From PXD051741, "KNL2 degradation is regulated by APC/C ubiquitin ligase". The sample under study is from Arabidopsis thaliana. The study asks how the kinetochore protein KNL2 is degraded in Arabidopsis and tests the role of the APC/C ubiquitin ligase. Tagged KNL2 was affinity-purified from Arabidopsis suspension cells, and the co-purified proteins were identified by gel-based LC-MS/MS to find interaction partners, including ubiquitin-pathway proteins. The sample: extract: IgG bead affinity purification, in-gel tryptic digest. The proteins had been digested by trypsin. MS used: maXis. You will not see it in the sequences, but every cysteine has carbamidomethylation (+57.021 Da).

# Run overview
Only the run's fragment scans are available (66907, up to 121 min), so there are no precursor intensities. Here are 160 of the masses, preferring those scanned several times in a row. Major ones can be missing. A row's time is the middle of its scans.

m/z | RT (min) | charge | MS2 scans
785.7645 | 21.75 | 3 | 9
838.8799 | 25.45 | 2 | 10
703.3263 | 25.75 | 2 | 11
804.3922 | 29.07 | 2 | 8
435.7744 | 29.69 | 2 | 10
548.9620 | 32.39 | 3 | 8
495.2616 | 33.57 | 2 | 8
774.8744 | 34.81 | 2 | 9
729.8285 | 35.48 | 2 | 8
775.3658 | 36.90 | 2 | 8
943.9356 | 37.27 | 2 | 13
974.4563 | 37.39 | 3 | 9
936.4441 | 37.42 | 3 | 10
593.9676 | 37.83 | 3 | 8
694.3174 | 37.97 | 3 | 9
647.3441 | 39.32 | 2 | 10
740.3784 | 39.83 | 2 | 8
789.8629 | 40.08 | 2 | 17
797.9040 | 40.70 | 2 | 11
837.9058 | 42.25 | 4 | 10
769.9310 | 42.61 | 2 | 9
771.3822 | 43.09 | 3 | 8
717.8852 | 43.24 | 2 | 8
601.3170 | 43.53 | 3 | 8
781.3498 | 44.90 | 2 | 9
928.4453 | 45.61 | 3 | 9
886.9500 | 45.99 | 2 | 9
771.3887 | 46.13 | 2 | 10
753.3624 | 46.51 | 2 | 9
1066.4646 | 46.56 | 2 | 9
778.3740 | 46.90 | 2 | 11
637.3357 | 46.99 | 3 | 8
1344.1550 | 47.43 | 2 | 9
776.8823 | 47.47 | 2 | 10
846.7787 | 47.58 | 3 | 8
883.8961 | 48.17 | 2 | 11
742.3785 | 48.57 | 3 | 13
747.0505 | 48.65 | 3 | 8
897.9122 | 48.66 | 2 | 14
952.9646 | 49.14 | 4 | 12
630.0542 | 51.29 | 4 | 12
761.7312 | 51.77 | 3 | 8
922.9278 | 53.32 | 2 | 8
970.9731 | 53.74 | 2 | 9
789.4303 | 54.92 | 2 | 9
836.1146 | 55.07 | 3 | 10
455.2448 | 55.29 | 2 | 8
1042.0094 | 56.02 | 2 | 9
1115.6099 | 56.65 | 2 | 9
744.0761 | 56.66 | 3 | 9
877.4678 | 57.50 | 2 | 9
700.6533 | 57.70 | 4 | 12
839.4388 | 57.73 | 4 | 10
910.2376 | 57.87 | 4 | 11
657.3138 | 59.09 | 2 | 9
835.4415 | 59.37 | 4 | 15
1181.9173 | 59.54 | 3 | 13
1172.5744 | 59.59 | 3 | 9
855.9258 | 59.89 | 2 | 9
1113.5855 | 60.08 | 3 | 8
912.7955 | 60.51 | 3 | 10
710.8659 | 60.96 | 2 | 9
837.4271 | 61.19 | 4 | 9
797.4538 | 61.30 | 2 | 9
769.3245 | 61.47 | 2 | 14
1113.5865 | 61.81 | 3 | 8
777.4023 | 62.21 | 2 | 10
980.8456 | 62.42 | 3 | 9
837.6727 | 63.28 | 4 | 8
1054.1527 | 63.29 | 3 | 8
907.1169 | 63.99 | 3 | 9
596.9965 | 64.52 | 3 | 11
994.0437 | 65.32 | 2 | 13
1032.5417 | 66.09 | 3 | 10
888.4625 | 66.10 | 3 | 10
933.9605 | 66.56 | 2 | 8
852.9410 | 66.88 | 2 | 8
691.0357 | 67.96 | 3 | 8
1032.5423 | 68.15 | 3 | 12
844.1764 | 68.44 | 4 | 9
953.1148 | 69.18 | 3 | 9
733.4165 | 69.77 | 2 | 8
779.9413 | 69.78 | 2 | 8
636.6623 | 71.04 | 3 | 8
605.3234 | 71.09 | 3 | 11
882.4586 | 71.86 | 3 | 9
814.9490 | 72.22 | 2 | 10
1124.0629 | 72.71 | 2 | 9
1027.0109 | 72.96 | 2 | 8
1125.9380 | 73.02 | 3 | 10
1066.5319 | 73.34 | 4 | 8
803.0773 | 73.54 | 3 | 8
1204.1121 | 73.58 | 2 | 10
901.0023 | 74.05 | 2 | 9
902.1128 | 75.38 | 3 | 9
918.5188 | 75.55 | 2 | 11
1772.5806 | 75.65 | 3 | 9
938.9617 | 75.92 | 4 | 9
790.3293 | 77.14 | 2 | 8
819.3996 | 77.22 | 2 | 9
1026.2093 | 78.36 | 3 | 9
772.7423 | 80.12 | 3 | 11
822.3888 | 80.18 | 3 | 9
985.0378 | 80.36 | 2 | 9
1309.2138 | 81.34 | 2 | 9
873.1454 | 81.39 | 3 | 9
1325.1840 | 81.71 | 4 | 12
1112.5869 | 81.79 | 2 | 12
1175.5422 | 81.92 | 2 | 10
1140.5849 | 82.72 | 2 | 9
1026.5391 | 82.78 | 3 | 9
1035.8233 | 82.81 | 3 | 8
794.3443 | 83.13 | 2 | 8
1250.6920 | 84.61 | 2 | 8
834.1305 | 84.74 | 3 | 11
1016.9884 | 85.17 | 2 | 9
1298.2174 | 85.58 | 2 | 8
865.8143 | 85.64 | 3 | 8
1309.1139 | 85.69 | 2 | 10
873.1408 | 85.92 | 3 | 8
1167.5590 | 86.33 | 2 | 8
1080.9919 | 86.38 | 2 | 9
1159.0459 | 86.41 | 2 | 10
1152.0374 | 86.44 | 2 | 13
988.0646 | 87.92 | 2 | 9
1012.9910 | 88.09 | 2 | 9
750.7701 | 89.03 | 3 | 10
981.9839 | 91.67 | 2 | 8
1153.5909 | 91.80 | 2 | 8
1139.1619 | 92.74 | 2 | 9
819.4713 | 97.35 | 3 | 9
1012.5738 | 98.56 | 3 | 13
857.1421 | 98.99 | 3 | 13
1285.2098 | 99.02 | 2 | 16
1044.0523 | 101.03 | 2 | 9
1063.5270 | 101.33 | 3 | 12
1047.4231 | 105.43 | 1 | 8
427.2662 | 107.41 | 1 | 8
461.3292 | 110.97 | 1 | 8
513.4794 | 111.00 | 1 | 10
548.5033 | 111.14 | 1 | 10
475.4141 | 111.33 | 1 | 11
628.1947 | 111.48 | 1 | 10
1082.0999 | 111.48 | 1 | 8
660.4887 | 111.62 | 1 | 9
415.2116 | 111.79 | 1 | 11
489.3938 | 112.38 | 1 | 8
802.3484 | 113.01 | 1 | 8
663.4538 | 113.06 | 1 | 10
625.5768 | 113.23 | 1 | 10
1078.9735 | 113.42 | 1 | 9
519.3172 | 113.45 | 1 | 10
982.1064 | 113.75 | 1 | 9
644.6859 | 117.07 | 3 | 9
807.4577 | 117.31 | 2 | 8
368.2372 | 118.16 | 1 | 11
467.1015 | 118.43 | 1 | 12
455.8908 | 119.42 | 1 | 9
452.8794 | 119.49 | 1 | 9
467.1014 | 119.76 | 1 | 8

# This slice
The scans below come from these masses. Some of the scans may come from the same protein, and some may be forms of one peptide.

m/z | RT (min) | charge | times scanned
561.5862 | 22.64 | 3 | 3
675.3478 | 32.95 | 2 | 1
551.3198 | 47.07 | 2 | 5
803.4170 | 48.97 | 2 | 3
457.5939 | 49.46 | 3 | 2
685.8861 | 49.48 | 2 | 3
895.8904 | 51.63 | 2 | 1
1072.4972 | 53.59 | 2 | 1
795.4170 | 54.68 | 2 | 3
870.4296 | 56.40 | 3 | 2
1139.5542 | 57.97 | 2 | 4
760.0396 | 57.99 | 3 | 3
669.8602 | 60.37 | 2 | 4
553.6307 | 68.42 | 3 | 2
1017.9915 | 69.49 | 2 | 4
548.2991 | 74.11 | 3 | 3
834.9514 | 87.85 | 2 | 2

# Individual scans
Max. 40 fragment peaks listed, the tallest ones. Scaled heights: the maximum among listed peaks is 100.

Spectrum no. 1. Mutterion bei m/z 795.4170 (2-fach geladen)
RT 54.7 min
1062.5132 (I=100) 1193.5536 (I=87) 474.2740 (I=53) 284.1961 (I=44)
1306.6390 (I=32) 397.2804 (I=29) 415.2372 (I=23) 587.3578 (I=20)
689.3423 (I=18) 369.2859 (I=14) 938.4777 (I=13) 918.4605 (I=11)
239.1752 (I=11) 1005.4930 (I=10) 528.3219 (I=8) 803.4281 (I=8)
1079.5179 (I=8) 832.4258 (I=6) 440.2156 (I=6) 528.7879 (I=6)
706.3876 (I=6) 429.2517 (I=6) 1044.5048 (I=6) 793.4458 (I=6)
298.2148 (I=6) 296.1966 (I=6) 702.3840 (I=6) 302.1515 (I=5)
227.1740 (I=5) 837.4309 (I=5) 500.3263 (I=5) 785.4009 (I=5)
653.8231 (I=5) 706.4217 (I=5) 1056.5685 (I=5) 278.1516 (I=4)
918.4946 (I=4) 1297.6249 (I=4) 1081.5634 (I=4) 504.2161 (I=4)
Peaks accounted for: 278.1516 (y2), 474.2740 (y4), 587.3578 (y5), 702.3840 (y6), 803.4281 (y7), 918.4605 (y8), 1005.4930 (y9), 1062.5132 (y10), 1193.5536 (y11), 1306.6390 (y12), 653.8231 (y12^2+), 284.1961 (b3), 397.2804 (b4), 528.3219 (b5), 1044.5048 (y10-H2O), 369.2859 (a4), 500.3263 (a5), 227.1740 (internal II), 298.2148 (internal AII), 302.1515 (internal IMG), 415.2372 (internal IIMG), 429.2517 (internal AIIM)
Peptide: VAIIMGSDTDLPVMK
Confidence: 0.99

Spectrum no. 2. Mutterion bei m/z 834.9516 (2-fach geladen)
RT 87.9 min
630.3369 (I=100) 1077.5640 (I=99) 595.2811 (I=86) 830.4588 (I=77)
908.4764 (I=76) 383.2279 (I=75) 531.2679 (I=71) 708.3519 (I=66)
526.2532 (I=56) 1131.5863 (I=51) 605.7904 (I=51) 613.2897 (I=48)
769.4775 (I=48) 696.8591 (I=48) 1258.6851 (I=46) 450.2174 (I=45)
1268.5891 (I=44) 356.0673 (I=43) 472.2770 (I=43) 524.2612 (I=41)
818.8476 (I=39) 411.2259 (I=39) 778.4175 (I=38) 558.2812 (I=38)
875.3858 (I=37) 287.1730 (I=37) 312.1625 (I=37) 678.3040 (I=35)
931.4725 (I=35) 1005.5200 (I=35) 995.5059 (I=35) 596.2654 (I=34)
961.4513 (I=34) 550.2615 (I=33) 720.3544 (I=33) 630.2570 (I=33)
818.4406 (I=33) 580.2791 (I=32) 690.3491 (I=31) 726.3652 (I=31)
Peaks accounted for: 531.2679 (y4), 630.3369 (y5), 830.4588 (y7), 472.2770 (y8^2+), 1258.6851 (y11), 411.2259 (b4), 526.2532 (b5), 613.2897 (b6), 726.3652 (b7), 595.2811 (b6-H2O), 708.3519 (b7-H2O), 908.4764 (b9-H2O), 383.2279 (a4)
Peptide: [+26.0157]-LDGVDSLLSIVQMPR
Confidence: 0.90

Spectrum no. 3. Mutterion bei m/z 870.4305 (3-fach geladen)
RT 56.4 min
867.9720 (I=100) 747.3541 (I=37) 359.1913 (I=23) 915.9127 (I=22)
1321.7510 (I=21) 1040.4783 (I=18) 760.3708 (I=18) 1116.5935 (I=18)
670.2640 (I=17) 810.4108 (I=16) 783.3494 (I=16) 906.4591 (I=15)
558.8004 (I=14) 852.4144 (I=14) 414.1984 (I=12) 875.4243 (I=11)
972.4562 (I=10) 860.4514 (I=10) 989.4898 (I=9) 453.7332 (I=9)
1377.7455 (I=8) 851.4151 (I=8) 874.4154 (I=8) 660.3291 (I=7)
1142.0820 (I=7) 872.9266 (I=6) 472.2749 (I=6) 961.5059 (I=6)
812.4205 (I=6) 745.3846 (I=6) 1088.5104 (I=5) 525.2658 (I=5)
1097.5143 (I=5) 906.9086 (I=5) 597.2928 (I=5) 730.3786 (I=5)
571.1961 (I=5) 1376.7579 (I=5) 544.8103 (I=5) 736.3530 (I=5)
Peaks accounted for: 660.3291 (y6), 860.4514 (y8), 989.4898 (y9), 852.4144 (y15^2+), 736.3530 (b6), 906.4591 (b8), 453.7332 (b8^2+), 1116.5935 (b10), 558.8004 (b10^2+), 745.3846 (b13^2+), 875.4243 (b15^2+), 972.4562 (y9-NH3)
Peptide: VHFSQHGIPLPEFMEISDIEGAR
Confidence: 0.90

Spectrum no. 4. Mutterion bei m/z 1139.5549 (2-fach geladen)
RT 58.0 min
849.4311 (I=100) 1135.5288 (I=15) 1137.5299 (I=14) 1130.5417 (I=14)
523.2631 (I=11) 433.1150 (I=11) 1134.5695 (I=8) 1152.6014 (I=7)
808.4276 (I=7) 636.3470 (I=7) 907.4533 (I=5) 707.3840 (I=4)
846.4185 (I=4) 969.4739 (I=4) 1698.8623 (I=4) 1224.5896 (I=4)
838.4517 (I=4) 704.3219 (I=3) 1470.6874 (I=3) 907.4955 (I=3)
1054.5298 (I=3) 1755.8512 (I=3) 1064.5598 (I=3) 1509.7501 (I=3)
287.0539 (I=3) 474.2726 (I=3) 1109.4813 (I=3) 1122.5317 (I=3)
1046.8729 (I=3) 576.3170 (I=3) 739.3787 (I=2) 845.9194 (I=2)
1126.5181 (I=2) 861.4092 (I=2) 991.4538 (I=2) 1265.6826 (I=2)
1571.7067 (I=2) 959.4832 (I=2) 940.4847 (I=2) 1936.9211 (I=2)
Peaks accounted for: 523.2631 (y5), 636.3470 (y6), 707.3840 (y7), 808.4276 (y8), 907.4955 (y9), 1152.6014 (y12), 1265.6826 (y13), 1509.7501 (y15), 1936.9211 (y19), 1126.5181 (b11), 1470.6874 (b15), 1571.7067 (b16), 1755.8512 (b18), 1134.5695 (y12-H2O), 1109.4813 (b11-NH3), 1130.5417 (prec-H2O^2+)
Peptide: GNAVANNQDELSSAVTALGGFSR
Confidence: 0.90

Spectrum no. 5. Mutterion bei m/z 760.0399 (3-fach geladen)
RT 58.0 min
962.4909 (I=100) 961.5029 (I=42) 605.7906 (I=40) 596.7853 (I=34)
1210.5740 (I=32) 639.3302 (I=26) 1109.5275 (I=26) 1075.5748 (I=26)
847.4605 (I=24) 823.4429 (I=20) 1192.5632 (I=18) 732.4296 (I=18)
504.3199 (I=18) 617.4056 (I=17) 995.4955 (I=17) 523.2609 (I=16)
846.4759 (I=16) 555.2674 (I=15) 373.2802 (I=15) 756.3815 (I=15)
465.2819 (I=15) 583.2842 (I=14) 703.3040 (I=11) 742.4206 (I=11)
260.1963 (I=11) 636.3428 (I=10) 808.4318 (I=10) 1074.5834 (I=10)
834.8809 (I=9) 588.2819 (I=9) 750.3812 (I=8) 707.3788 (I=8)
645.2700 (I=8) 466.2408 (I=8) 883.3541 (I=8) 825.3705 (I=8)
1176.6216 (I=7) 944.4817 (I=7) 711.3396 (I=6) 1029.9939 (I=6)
Same neutral mass as scan 4, at another charge and at about the same time. Recurring here: that scan's y5, y6, y7 and y8.
Peaks accounted for: 466.2408 (y4), 523.2609 (y5), 636.3428 (y6), 707.3788 (y7), 808.4318 (y8), 961.5029 (y10-NH3)
Peptide: GNAVANNQDELSSAVTALGGFSR
Confidence: 0.60

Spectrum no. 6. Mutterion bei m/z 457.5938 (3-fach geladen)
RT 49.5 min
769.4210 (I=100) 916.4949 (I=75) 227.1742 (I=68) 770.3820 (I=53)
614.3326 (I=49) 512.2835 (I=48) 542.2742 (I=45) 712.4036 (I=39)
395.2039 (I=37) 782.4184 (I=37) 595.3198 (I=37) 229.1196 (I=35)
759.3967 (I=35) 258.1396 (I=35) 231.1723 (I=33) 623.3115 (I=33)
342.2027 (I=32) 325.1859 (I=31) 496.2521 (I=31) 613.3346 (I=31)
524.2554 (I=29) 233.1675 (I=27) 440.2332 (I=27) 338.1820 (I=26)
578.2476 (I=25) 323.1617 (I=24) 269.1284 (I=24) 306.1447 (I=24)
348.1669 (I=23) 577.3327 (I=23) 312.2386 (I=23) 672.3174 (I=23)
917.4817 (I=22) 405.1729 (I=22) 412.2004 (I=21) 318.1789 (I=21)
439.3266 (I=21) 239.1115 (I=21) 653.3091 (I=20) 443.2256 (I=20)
Peaks accounted for: 512.2835 (y4), 613.3346 (y5), 712.4036 (y6), 769.4210 (y7), 916.4949 (y8), 227.1742 (b2), 342.2027 (b3), 595.3198 (y5-H2O), 318.1789 (internal LFG), 338.1820 (internal VTH), 395.2039 (internal GVTH)
Peptide: ILDLFGVTHEVK
Confidence: 0.99

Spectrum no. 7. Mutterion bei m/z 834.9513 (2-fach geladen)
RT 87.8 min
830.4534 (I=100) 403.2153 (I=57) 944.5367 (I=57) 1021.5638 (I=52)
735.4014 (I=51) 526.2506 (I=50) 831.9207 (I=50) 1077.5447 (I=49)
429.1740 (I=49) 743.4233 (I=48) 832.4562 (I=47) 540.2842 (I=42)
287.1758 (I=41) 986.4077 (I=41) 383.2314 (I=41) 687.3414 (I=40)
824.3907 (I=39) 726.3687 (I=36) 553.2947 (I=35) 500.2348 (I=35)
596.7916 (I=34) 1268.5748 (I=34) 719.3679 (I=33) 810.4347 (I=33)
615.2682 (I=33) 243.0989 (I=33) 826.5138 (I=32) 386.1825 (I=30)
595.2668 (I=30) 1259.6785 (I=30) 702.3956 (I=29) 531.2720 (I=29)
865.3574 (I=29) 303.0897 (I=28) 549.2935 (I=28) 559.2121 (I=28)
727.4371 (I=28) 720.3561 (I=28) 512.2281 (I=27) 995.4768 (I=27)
Peaks accounted for: 403.2153 (y3), 531.2720 (y4), 743.4233 (y6), 830.4534 (y7), 526.2506 (b5), 726.3687 (b7), 386.1825 (y3-NH3), 595.2668 (b6-H2O), 1021.5638 (b10-H2O)
Peptide: [+26.0157]-LDGVDSLLSIVQMPR
Confidence: 0.35

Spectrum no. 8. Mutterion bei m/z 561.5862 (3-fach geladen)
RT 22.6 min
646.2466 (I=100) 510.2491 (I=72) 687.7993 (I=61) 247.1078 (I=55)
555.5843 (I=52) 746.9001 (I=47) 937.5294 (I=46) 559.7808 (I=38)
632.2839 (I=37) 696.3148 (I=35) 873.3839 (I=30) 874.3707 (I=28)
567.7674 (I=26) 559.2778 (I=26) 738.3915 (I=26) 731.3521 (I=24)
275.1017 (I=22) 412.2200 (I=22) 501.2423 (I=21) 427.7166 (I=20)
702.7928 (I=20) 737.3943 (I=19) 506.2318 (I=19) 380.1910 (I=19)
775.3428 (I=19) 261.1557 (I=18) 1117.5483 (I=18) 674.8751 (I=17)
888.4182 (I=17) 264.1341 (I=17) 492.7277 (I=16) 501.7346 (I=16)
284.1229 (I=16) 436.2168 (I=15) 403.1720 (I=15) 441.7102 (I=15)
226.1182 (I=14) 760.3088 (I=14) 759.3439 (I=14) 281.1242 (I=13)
Peaks accounted for: 261.1557 (y2), 510.2491 (y8^2+), 567.7674 (y9^2+), 632.2839 (y10^2+), 696.3148 (y11^2+), 436.2168 (y7-NH3^2+), 501.2423 (y8-H2O^2+), 501.7346 (y8-NH3^2+), 687.7993 (y11-NH3^2+), 275.1017 (b2-NH3), 646.2466 (b5-H2O), 702.7928 (b11-H2O^2+), 760.3088 (b12-NH3^2+), 264.1341 (a2), 555.5843 (prec-H2O^3+)
Peptide: QYQEDMRDENLNK
Confidence: 0.90

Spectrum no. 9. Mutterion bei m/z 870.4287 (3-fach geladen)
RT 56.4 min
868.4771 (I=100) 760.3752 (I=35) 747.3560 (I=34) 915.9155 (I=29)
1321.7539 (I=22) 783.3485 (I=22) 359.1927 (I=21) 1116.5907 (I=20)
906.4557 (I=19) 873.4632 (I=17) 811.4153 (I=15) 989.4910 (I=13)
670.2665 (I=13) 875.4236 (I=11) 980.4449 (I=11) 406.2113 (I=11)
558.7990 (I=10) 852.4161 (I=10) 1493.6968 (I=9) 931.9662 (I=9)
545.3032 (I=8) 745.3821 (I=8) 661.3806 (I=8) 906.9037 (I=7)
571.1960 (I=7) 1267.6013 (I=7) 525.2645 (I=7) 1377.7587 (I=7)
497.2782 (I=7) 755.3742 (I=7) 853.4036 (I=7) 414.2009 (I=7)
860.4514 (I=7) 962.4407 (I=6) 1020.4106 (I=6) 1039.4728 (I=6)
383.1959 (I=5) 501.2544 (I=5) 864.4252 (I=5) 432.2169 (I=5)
Same precursor as scan 3 and at about the same time. Shared peaks include scan 3's b8, b10, b10^2+, b13^2+, b15^2+, y8, y9 and y15^2+.
Peaks accounted for: 432.2169 (y4), 545.3032 (y5), 747.3560 (y7), 860.4514 (y8), 989.4910 (y9), 1267.6013 (y11), 1493.6968 (y13), 852.4161 (y15^2+), 906.4557 (b8), 1116.5907 (b10), 558.7990 (b10^2+), 745.3821 (b13^2+), 875.4236 (b15^2+), 931.9662 (b16^2+), 864.4252 (prec-H2O^3+)
Peptide: VHFSQHGIPLPEFMEISDIEGAR
Confidence: 0.90

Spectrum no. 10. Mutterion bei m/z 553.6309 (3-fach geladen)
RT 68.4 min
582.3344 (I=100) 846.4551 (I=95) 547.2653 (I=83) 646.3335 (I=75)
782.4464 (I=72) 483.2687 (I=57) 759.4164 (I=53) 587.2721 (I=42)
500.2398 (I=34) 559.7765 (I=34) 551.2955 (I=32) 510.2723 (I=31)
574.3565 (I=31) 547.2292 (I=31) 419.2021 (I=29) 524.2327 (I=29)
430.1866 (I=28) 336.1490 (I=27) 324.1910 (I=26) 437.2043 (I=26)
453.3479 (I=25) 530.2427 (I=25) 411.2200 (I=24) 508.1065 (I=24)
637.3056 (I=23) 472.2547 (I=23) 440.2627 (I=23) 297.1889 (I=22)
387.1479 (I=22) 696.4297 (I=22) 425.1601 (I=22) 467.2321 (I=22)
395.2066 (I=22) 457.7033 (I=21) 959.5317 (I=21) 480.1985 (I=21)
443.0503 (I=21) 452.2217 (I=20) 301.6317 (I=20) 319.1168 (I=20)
Peaks accounted for: 419.2021 (y3), 547.2653 (y4), 646.3335 (y5), 759.4164 (y6), 846.4551 (y7), 959.5317 (y8), 500.2398 (b5), 587.2721 (b6), 483.2687 (y4-CH4SO), 530.2427 (y4-NH3), 582.3344 (y5-CH4SO), 782.4464 (y7-CH4SO), 387.1479 (internal DGVD)
Peptide: LDGVDSLLSIVQM[+15.9949]PR
Confidence: 0.99

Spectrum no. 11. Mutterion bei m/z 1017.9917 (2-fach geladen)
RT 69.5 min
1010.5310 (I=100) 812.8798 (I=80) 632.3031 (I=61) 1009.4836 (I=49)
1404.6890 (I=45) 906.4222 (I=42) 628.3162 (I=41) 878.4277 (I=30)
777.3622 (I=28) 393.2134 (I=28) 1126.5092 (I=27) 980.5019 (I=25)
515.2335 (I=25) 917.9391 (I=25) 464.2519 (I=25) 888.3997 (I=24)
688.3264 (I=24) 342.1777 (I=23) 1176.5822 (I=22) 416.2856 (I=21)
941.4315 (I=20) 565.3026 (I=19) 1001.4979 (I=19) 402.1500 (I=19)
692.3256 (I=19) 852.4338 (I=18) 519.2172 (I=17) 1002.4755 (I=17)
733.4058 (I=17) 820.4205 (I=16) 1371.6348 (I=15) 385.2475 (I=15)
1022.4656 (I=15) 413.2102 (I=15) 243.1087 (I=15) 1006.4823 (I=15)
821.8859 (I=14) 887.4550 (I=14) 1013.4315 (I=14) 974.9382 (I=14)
Against scan 4, this peptide measures about 243.13 Da lighter. The peaks in common include scan 4's b11. Moved by the same mass: scan 4's y6 to 393.2134 (y4 here), y7 to 464.2519 (y5 here), y8 to 565.3026 (y6 here).
Peaks accounted for: 393.2134 (y4), 464.2519 (y5), 565.3026 (y6), 243.1087 (b3), 342.1777 (b4), 413.2102 (b5), 1013.4315 (b10), 1126.5092 (b11), 1009.4836 (prec-NH3^2+), 385.2475 (internal VTAL)
Peptide: GNAVANNQDELSSAVTALGGF
Confidence: 0.90

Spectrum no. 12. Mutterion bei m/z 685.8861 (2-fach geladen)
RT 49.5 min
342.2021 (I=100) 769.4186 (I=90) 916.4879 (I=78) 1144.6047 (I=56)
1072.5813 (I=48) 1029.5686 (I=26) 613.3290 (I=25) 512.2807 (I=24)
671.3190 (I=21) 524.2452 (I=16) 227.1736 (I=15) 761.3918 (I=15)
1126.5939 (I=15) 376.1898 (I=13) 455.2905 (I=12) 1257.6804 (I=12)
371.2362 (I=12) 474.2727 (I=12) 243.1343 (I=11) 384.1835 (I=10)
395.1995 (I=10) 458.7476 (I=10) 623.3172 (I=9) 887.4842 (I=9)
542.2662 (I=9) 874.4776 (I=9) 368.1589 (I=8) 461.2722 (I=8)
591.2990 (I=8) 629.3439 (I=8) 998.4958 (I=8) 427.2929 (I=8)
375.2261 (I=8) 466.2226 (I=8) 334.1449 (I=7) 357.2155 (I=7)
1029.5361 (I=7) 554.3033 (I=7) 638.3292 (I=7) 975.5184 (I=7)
The same neutral mass as scan 6, in a different charge state and at about the same time. Recurring here: scan 6's b2, b3, y4, y5, y7 and y8.
Peaks accounted for: 375.2261 (y3), 512.2807 (y4), 613.3290 (y5), 769.4186 (y7), 916.4879 (y8), 458.7476 (y8^2+), 1029.5686 (y9), 1144.6047 (y10), 1257.6804 (y11), 629.3439 (y11^2+), 227.1736 (b2), 342.2021 (b3), 455.2905 (b4), 357.2155 (y3-H2O), 1126.5939 (y10-H2O), 427.2929 (a4)
Peptide: ILDLFGVTHEVK
Confidence: 0.99

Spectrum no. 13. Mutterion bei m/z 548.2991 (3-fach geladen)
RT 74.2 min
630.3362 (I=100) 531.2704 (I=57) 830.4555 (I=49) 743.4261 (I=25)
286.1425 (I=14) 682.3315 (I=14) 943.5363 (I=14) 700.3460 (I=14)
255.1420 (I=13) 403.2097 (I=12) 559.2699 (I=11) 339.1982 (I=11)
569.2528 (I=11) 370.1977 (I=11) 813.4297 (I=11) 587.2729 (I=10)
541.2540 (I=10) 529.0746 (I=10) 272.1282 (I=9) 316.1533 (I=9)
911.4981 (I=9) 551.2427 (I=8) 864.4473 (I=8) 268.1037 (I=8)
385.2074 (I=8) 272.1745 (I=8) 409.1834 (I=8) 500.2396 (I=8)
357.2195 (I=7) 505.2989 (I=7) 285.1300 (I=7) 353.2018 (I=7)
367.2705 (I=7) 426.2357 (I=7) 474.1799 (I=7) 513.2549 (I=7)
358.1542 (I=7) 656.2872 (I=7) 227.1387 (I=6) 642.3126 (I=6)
Against scan 10, this peptide measures about 16.00 Da lighter. Recurring here: scan 10's b5 and b6. Shifted by that mass: scan 10's y3 to 403.2097, y4 to 531.2704, y5 to 630.3362, y6 to 743.4261, y7 to 830.4555.
Peaks accounted for: 272.1745 (y2), 403.2097 (y3), 531.2704 (y4), 630.3362 (y5), 743.4261 (y6), 830.4555 (y7), 943.5363 (y8), 286.1425 (b3), 385.2074 (b4), 500.2396 (b5), 587.2729 (b6), 700.3460 (b7), 813.4297 (b8), 255.1420 (y2-NH3), 569.2528 (b6-H2O), 682.3315 (b7-H2O), 559.2699 (a6)
Peptide: LDGVDSLLSIVQMPR
Confidence: 0.99

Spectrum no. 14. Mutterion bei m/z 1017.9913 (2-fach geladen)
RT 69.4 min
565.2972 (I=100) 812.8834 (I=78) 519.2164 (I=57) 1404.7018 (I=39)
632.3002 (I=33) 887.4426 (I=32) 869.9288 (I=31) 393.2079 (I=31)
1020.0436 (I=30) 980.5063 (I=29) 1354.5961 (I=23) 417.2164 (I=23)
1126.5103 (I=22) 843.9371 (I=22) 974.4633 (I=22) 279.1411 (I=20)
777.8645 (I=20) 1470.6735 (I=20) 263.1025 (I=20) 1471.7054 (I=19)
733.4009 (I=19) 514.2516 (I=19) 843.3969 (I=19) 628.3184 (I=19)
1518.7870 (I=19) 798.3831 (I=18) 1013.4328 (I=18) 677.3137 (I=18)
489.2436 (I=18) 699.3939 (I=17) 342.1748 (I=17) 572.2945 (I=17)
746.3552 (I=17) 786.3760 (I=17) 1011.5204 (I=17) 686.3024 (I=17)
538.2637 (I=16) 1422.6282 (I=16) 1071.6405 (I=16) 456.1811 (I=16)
The same precursor as scan 11 and at about the same time. Shared peaks include scan 11's b4, b10, b11, y4 and y6.
Peaks accounted for: 393.2079 (y4), 565.2972 (y6), 342.1748 (b4), 1013.4328 (b10), 1126.5103 (b11), 1470.6735 (b15), 1354.5961 (b14-NH3)
Peptide: GNAVANNQDELSSAVTALGGF
Confidence: 0.80

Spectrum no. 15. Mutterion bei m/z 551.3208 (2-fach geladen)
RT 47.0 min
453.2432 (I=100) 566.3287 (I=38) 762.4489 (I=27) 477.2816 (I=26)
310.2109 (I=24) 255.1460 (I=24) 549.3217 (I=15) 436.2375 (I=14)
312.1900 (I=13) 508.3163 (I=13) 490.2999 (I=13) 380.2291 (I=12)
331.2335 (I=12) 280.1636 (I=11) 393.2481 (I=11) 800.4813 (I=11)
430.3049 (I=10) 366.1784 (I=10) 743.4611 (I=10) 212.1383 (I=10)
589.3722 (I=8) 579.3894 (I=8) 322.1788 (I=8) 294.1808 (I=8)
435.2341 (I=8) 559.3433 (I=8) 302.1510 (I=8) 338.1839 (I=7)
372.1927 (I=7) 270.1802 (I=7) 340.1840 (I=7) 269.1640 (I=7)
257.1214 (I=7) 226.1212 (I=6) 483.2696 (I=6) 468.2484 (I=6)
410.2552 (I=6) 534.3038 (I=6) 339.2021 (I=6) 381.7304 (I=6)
Peaks accounted for: 331.2335 (y3), 430.3049 (y4), 559.3433 (y5), 743.4611 (y7), 800.4813 (y8), 302.1510 (b3)
Peptide: FGPGALEVALK
Confidence: 0.90

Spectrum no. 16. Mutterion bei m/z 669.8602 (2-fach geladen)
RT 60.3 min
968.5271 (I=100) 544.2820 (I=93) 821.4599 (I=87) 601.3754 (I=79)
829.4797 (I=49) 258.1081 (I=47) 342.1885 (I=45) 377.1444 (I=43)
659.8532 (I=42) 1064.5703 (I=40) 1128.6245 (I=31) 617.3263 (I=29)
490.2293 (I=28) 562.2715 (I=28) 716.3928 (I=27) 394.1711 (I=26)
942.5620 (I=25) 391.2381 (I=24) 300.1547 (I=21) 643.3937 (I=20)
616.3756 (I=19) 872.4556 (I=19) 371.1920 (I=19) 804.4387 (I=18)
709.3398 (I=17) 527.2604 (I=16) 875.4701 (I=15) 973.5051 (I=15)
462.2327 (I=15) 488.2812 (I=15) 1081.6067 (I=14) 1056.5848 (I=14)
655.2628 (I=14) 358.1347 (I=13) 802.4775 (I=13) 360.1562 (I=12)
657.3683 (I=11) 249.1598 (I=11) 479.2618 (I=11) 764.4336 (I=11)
Peaks accounted for: 391.2381 (y3), 601.3754 (y5), 764.4336 (y6), 821.4599 (y7), 968.5271 (y8), 1081.6067 (y9), 258.1081 (b3), 371.1920 (b4), 804.4387 (y7-NH3), 1064.5703 (y9-NH3), 300.1547 (internal GEL)
Peptide: AGELFGYPLMIK
Confidence: 0.99

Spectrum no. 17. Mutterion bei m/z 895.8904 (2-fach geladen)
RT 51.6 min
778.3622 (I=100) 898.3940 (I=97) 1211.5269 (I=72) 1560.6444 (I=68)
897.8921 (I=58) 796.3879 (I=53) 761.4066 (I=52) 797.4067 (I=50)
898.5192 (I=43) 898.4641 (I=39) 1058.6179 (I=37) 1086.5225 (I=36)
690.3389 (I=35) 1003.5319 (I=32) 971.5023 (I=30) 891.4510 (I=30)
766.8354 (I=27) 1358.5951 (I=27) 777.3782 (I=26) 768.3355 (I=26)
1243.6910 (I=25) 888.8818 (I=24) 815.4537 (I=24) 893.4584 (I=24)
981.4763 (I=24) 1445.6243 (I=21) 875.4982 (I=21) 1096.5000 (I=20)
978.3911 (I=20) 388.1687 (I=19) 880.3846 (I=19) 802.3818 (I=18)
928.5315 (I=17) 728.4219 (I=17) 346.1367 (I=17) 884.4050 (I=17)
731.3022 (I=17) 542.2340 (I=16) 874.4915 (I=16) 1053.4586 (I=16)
Peaks accounted for: 981.4763 (y9), 1096.5000 (y10), 1211.5269 (y11), 1358.5951 (y12), 1445.6243 (y13), 1560.6444 (y14), 346.1367 (b3)
Peptide: MVDSFDDSATVEEFAK
Confidence: 0.90

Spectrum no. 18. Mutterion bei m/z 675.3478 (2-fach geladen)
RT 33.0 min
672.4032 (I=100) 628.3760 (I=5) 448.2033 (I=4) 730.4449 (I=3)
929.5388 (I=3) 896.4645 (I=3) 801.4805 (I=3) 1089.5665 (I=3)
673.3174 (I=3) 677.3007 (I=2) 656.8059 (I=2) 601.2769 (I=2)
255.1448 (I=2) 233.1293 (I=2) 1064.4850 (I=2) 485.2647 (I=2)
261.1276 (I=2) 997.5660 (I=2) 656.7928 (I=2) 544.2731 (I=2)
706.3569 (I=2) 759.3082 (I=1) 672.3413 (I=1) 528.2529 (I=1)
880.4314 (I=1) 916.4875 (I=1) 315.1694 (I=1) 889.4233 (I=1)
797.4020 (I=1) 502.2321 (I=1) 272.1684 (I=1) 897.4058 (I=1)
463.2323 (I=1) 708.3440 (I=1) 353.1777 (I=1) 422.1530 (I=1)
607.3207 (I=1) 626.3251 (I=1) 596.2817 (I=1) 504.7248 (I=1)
Peaks accounted for: 730.4449 (y7), 801.4805 (y8), 929.5388 (y9), 1089.5665 (y10), 261.1276 (b2), 233.1293 (a2)
Peptide: M[+15.9949]LCQAASQLAIK
Confidence: 0.90

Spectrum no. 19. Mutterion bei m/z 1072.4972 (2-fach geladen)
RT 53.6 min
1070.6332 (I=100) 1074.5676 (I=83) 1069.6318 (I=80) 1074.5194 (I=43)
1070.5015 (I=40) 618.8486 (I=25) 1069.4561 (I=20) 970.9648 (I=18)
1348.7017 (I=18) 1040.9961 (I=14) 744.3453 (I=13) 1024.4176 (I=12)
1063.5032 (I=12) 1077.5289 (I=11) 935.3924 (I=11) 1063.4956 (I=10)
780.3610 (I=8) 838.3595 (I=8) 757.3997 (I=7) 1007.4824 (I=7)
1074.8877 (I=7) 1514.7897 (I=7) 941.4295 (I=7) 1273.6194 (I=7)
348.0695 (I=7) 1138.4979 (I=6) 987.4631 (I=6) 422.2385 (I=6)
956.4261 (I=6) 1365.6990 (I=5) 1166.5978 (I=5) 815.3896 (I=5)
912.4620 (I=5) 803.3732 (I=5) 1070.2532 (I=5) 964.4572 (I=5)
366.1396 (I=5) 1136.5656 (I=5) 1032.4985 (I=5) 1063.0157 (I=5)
Peaks accounted for: 422.2385 (y4), 838.3595 (y8), 1024.4176 (y10), 780.3610 (b7), 1007.4824 (b9), 1063.4956 (prec-H2O^2+)
Peptide: TPASIM[+15.9949]YNILGEDDGEAGFK
Confidence: 0.90

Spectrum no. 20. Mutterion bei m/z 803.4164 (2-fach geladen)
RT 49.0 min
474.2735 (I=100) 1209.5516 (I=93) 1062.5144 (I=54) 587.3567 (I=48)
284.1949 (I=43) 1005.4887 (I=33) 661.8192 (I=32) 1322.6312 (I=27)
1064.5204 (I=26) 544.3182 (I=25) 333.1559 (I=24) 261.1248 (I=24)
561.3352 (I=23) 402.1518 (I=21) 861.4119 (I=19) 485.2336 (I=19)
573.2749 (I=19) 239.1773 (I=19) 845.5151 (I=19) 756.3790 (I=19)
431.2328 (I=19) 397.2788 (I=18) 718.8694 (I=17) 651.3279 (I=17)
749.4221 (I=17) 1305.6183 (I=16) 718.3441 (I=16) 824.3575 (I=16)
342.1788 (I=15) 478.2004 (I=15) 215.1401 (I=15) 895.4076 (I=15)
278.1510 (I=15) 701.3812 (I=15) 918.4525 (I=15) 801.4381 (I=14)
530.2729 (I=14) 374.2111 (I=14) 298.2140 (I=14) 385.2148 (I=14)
Relative to scan 1, the neutral mass is about 16.00 Da heavier. The peaks in common include that scan's b3, b4, y2, y4, y5, y8, y9 and y10. Shifted by that mass, divided by the ion's charge: that scan's b5 to 544.3182, y11 to 1209.5516, y12 to 1322.6312, y12^2+ to 661.8192.
Peaks accounted for: 278.1510 (y2), 474.2735 (y4), 587.3567 (y5), 918.4525 (y8), 1005.4887 (y9), 1062.5144 (y10), 1209.5516 (y11), 1322.6312 (y12), 661.8192 (y12^2+), 284.1949 (b3), 397.2788 (b4), 544.3182 (b5), 261.1248 (y2-NH3), 1305.6183 (y12-NH3), 298.2140 (internal AII), 374.2111 (internal IIM[+15.9949]), 431.2328 (internal IIM[+15.9949]G)
Peptide: VAIIM[+15.9949]GSDTDLPVMK
Confidence: 0.99

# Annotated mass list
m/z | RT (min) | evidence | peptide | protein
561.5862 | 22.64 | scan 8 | QYQEDMRDENLNK | phosphoribosylaminoimidazole carboxylase (A0A654EZT9)
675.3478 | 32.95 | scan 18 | M[+15.9949]LCQAASQLAIK | phosphoribosylaminoimidazole carboxylase (A0A654EZT9)
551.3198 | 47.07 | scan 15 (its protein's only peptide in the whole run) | FGPGALEVALK | non-specific serine/threonine protein kinase (A0A7G2EDA2) (rests on one peptide)
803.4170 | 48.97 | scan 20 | VAIIM[+15.9949]GSDTDLPVMK | phosphoribosylaminoimidazole carboxylase (A0A654EZT9)
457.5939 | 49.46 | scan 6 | ILDLFGVTHEVK | phosphoribosylaminoimidazole carboxylase (A0A654EZT9)
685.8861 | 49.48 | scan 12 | ILDLFGVTHEVK | phosphoribosylaminoimidazole carboxylase (A0A654EZT9)
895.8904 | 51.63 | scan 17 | MVDSFDDSATVEEFAK | phosphoribosylaminoimidazole carboxylase (A0A654EZT9)
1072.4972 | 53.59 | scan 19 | TPASIM[+15.9949]YNILGEDDGEAGFK | phosphoribosylaminoimidazole carboxylase (A0A654EZT9)
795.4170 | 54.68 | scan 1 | VAIIMGSDTDLPVMK | phosphoribosylaminoimidazole carboxylase (A0A654EZT9)
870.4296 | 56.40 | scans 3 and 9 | VHFSQHGIPLPEFMEISDIEGAR | phosphoribosylaminoimidazole carboxylase (A0A654EZT9)
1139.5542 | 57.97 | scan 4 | GNAVANNQDELSSAVTALGGFSR | phosphoribosylaminoimidazole carboxylase (A0A654EZT9)
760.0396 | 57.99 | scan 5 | GNAVANNQDELSSAVTALGGFSR (uncertain) | phosphoribosylaminoimidazole carboxylase (A0A654EZT9), if the peptide is right
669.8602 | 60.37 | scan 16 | AGELFGYPLMIK | phosphoribosylaminoimidazole carboxylase (A0A654EZT9)
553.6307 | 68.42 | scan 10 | LDGVDSLLSIVQM[+15.9949]PR | phosphoribosylaminoimidazole carboxylase (A0A654EZT9)
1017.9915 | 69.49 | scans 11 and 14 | GNAVANNQDELSSAVTALGGF | phosphoribosylaminoimidazole carboxylase (A0A654EZT9)
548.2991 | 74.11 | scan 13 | LDGVDSLLSIVQMPR | phosphoribosylaminoimidazole carboxylase (A0A654EZT9)
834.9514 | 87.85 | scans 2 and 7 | [+26.0157]-LDGVDSLLSIVQMPR | phosphoribosylaminoimidazole carboxylase (A0A654EZT9)

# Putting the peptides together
- Scans 1, 2, 3, 4, 6, 8, 9, 10, 11, 12, 13, 16, 17, 18, 19 and 20: 11 peptides of phosphoribosylaminoimidazole carboxylase (AN1_LOCUS10229, A0A654EZT9). These scans cover residues 104-115, 135-150, 195-217, 219-230, 240-262, 393-412, 477-491, 496-507, 565-579 and 615-627 of its 642 residues. Scans 5, 7 and 14 may belong here too.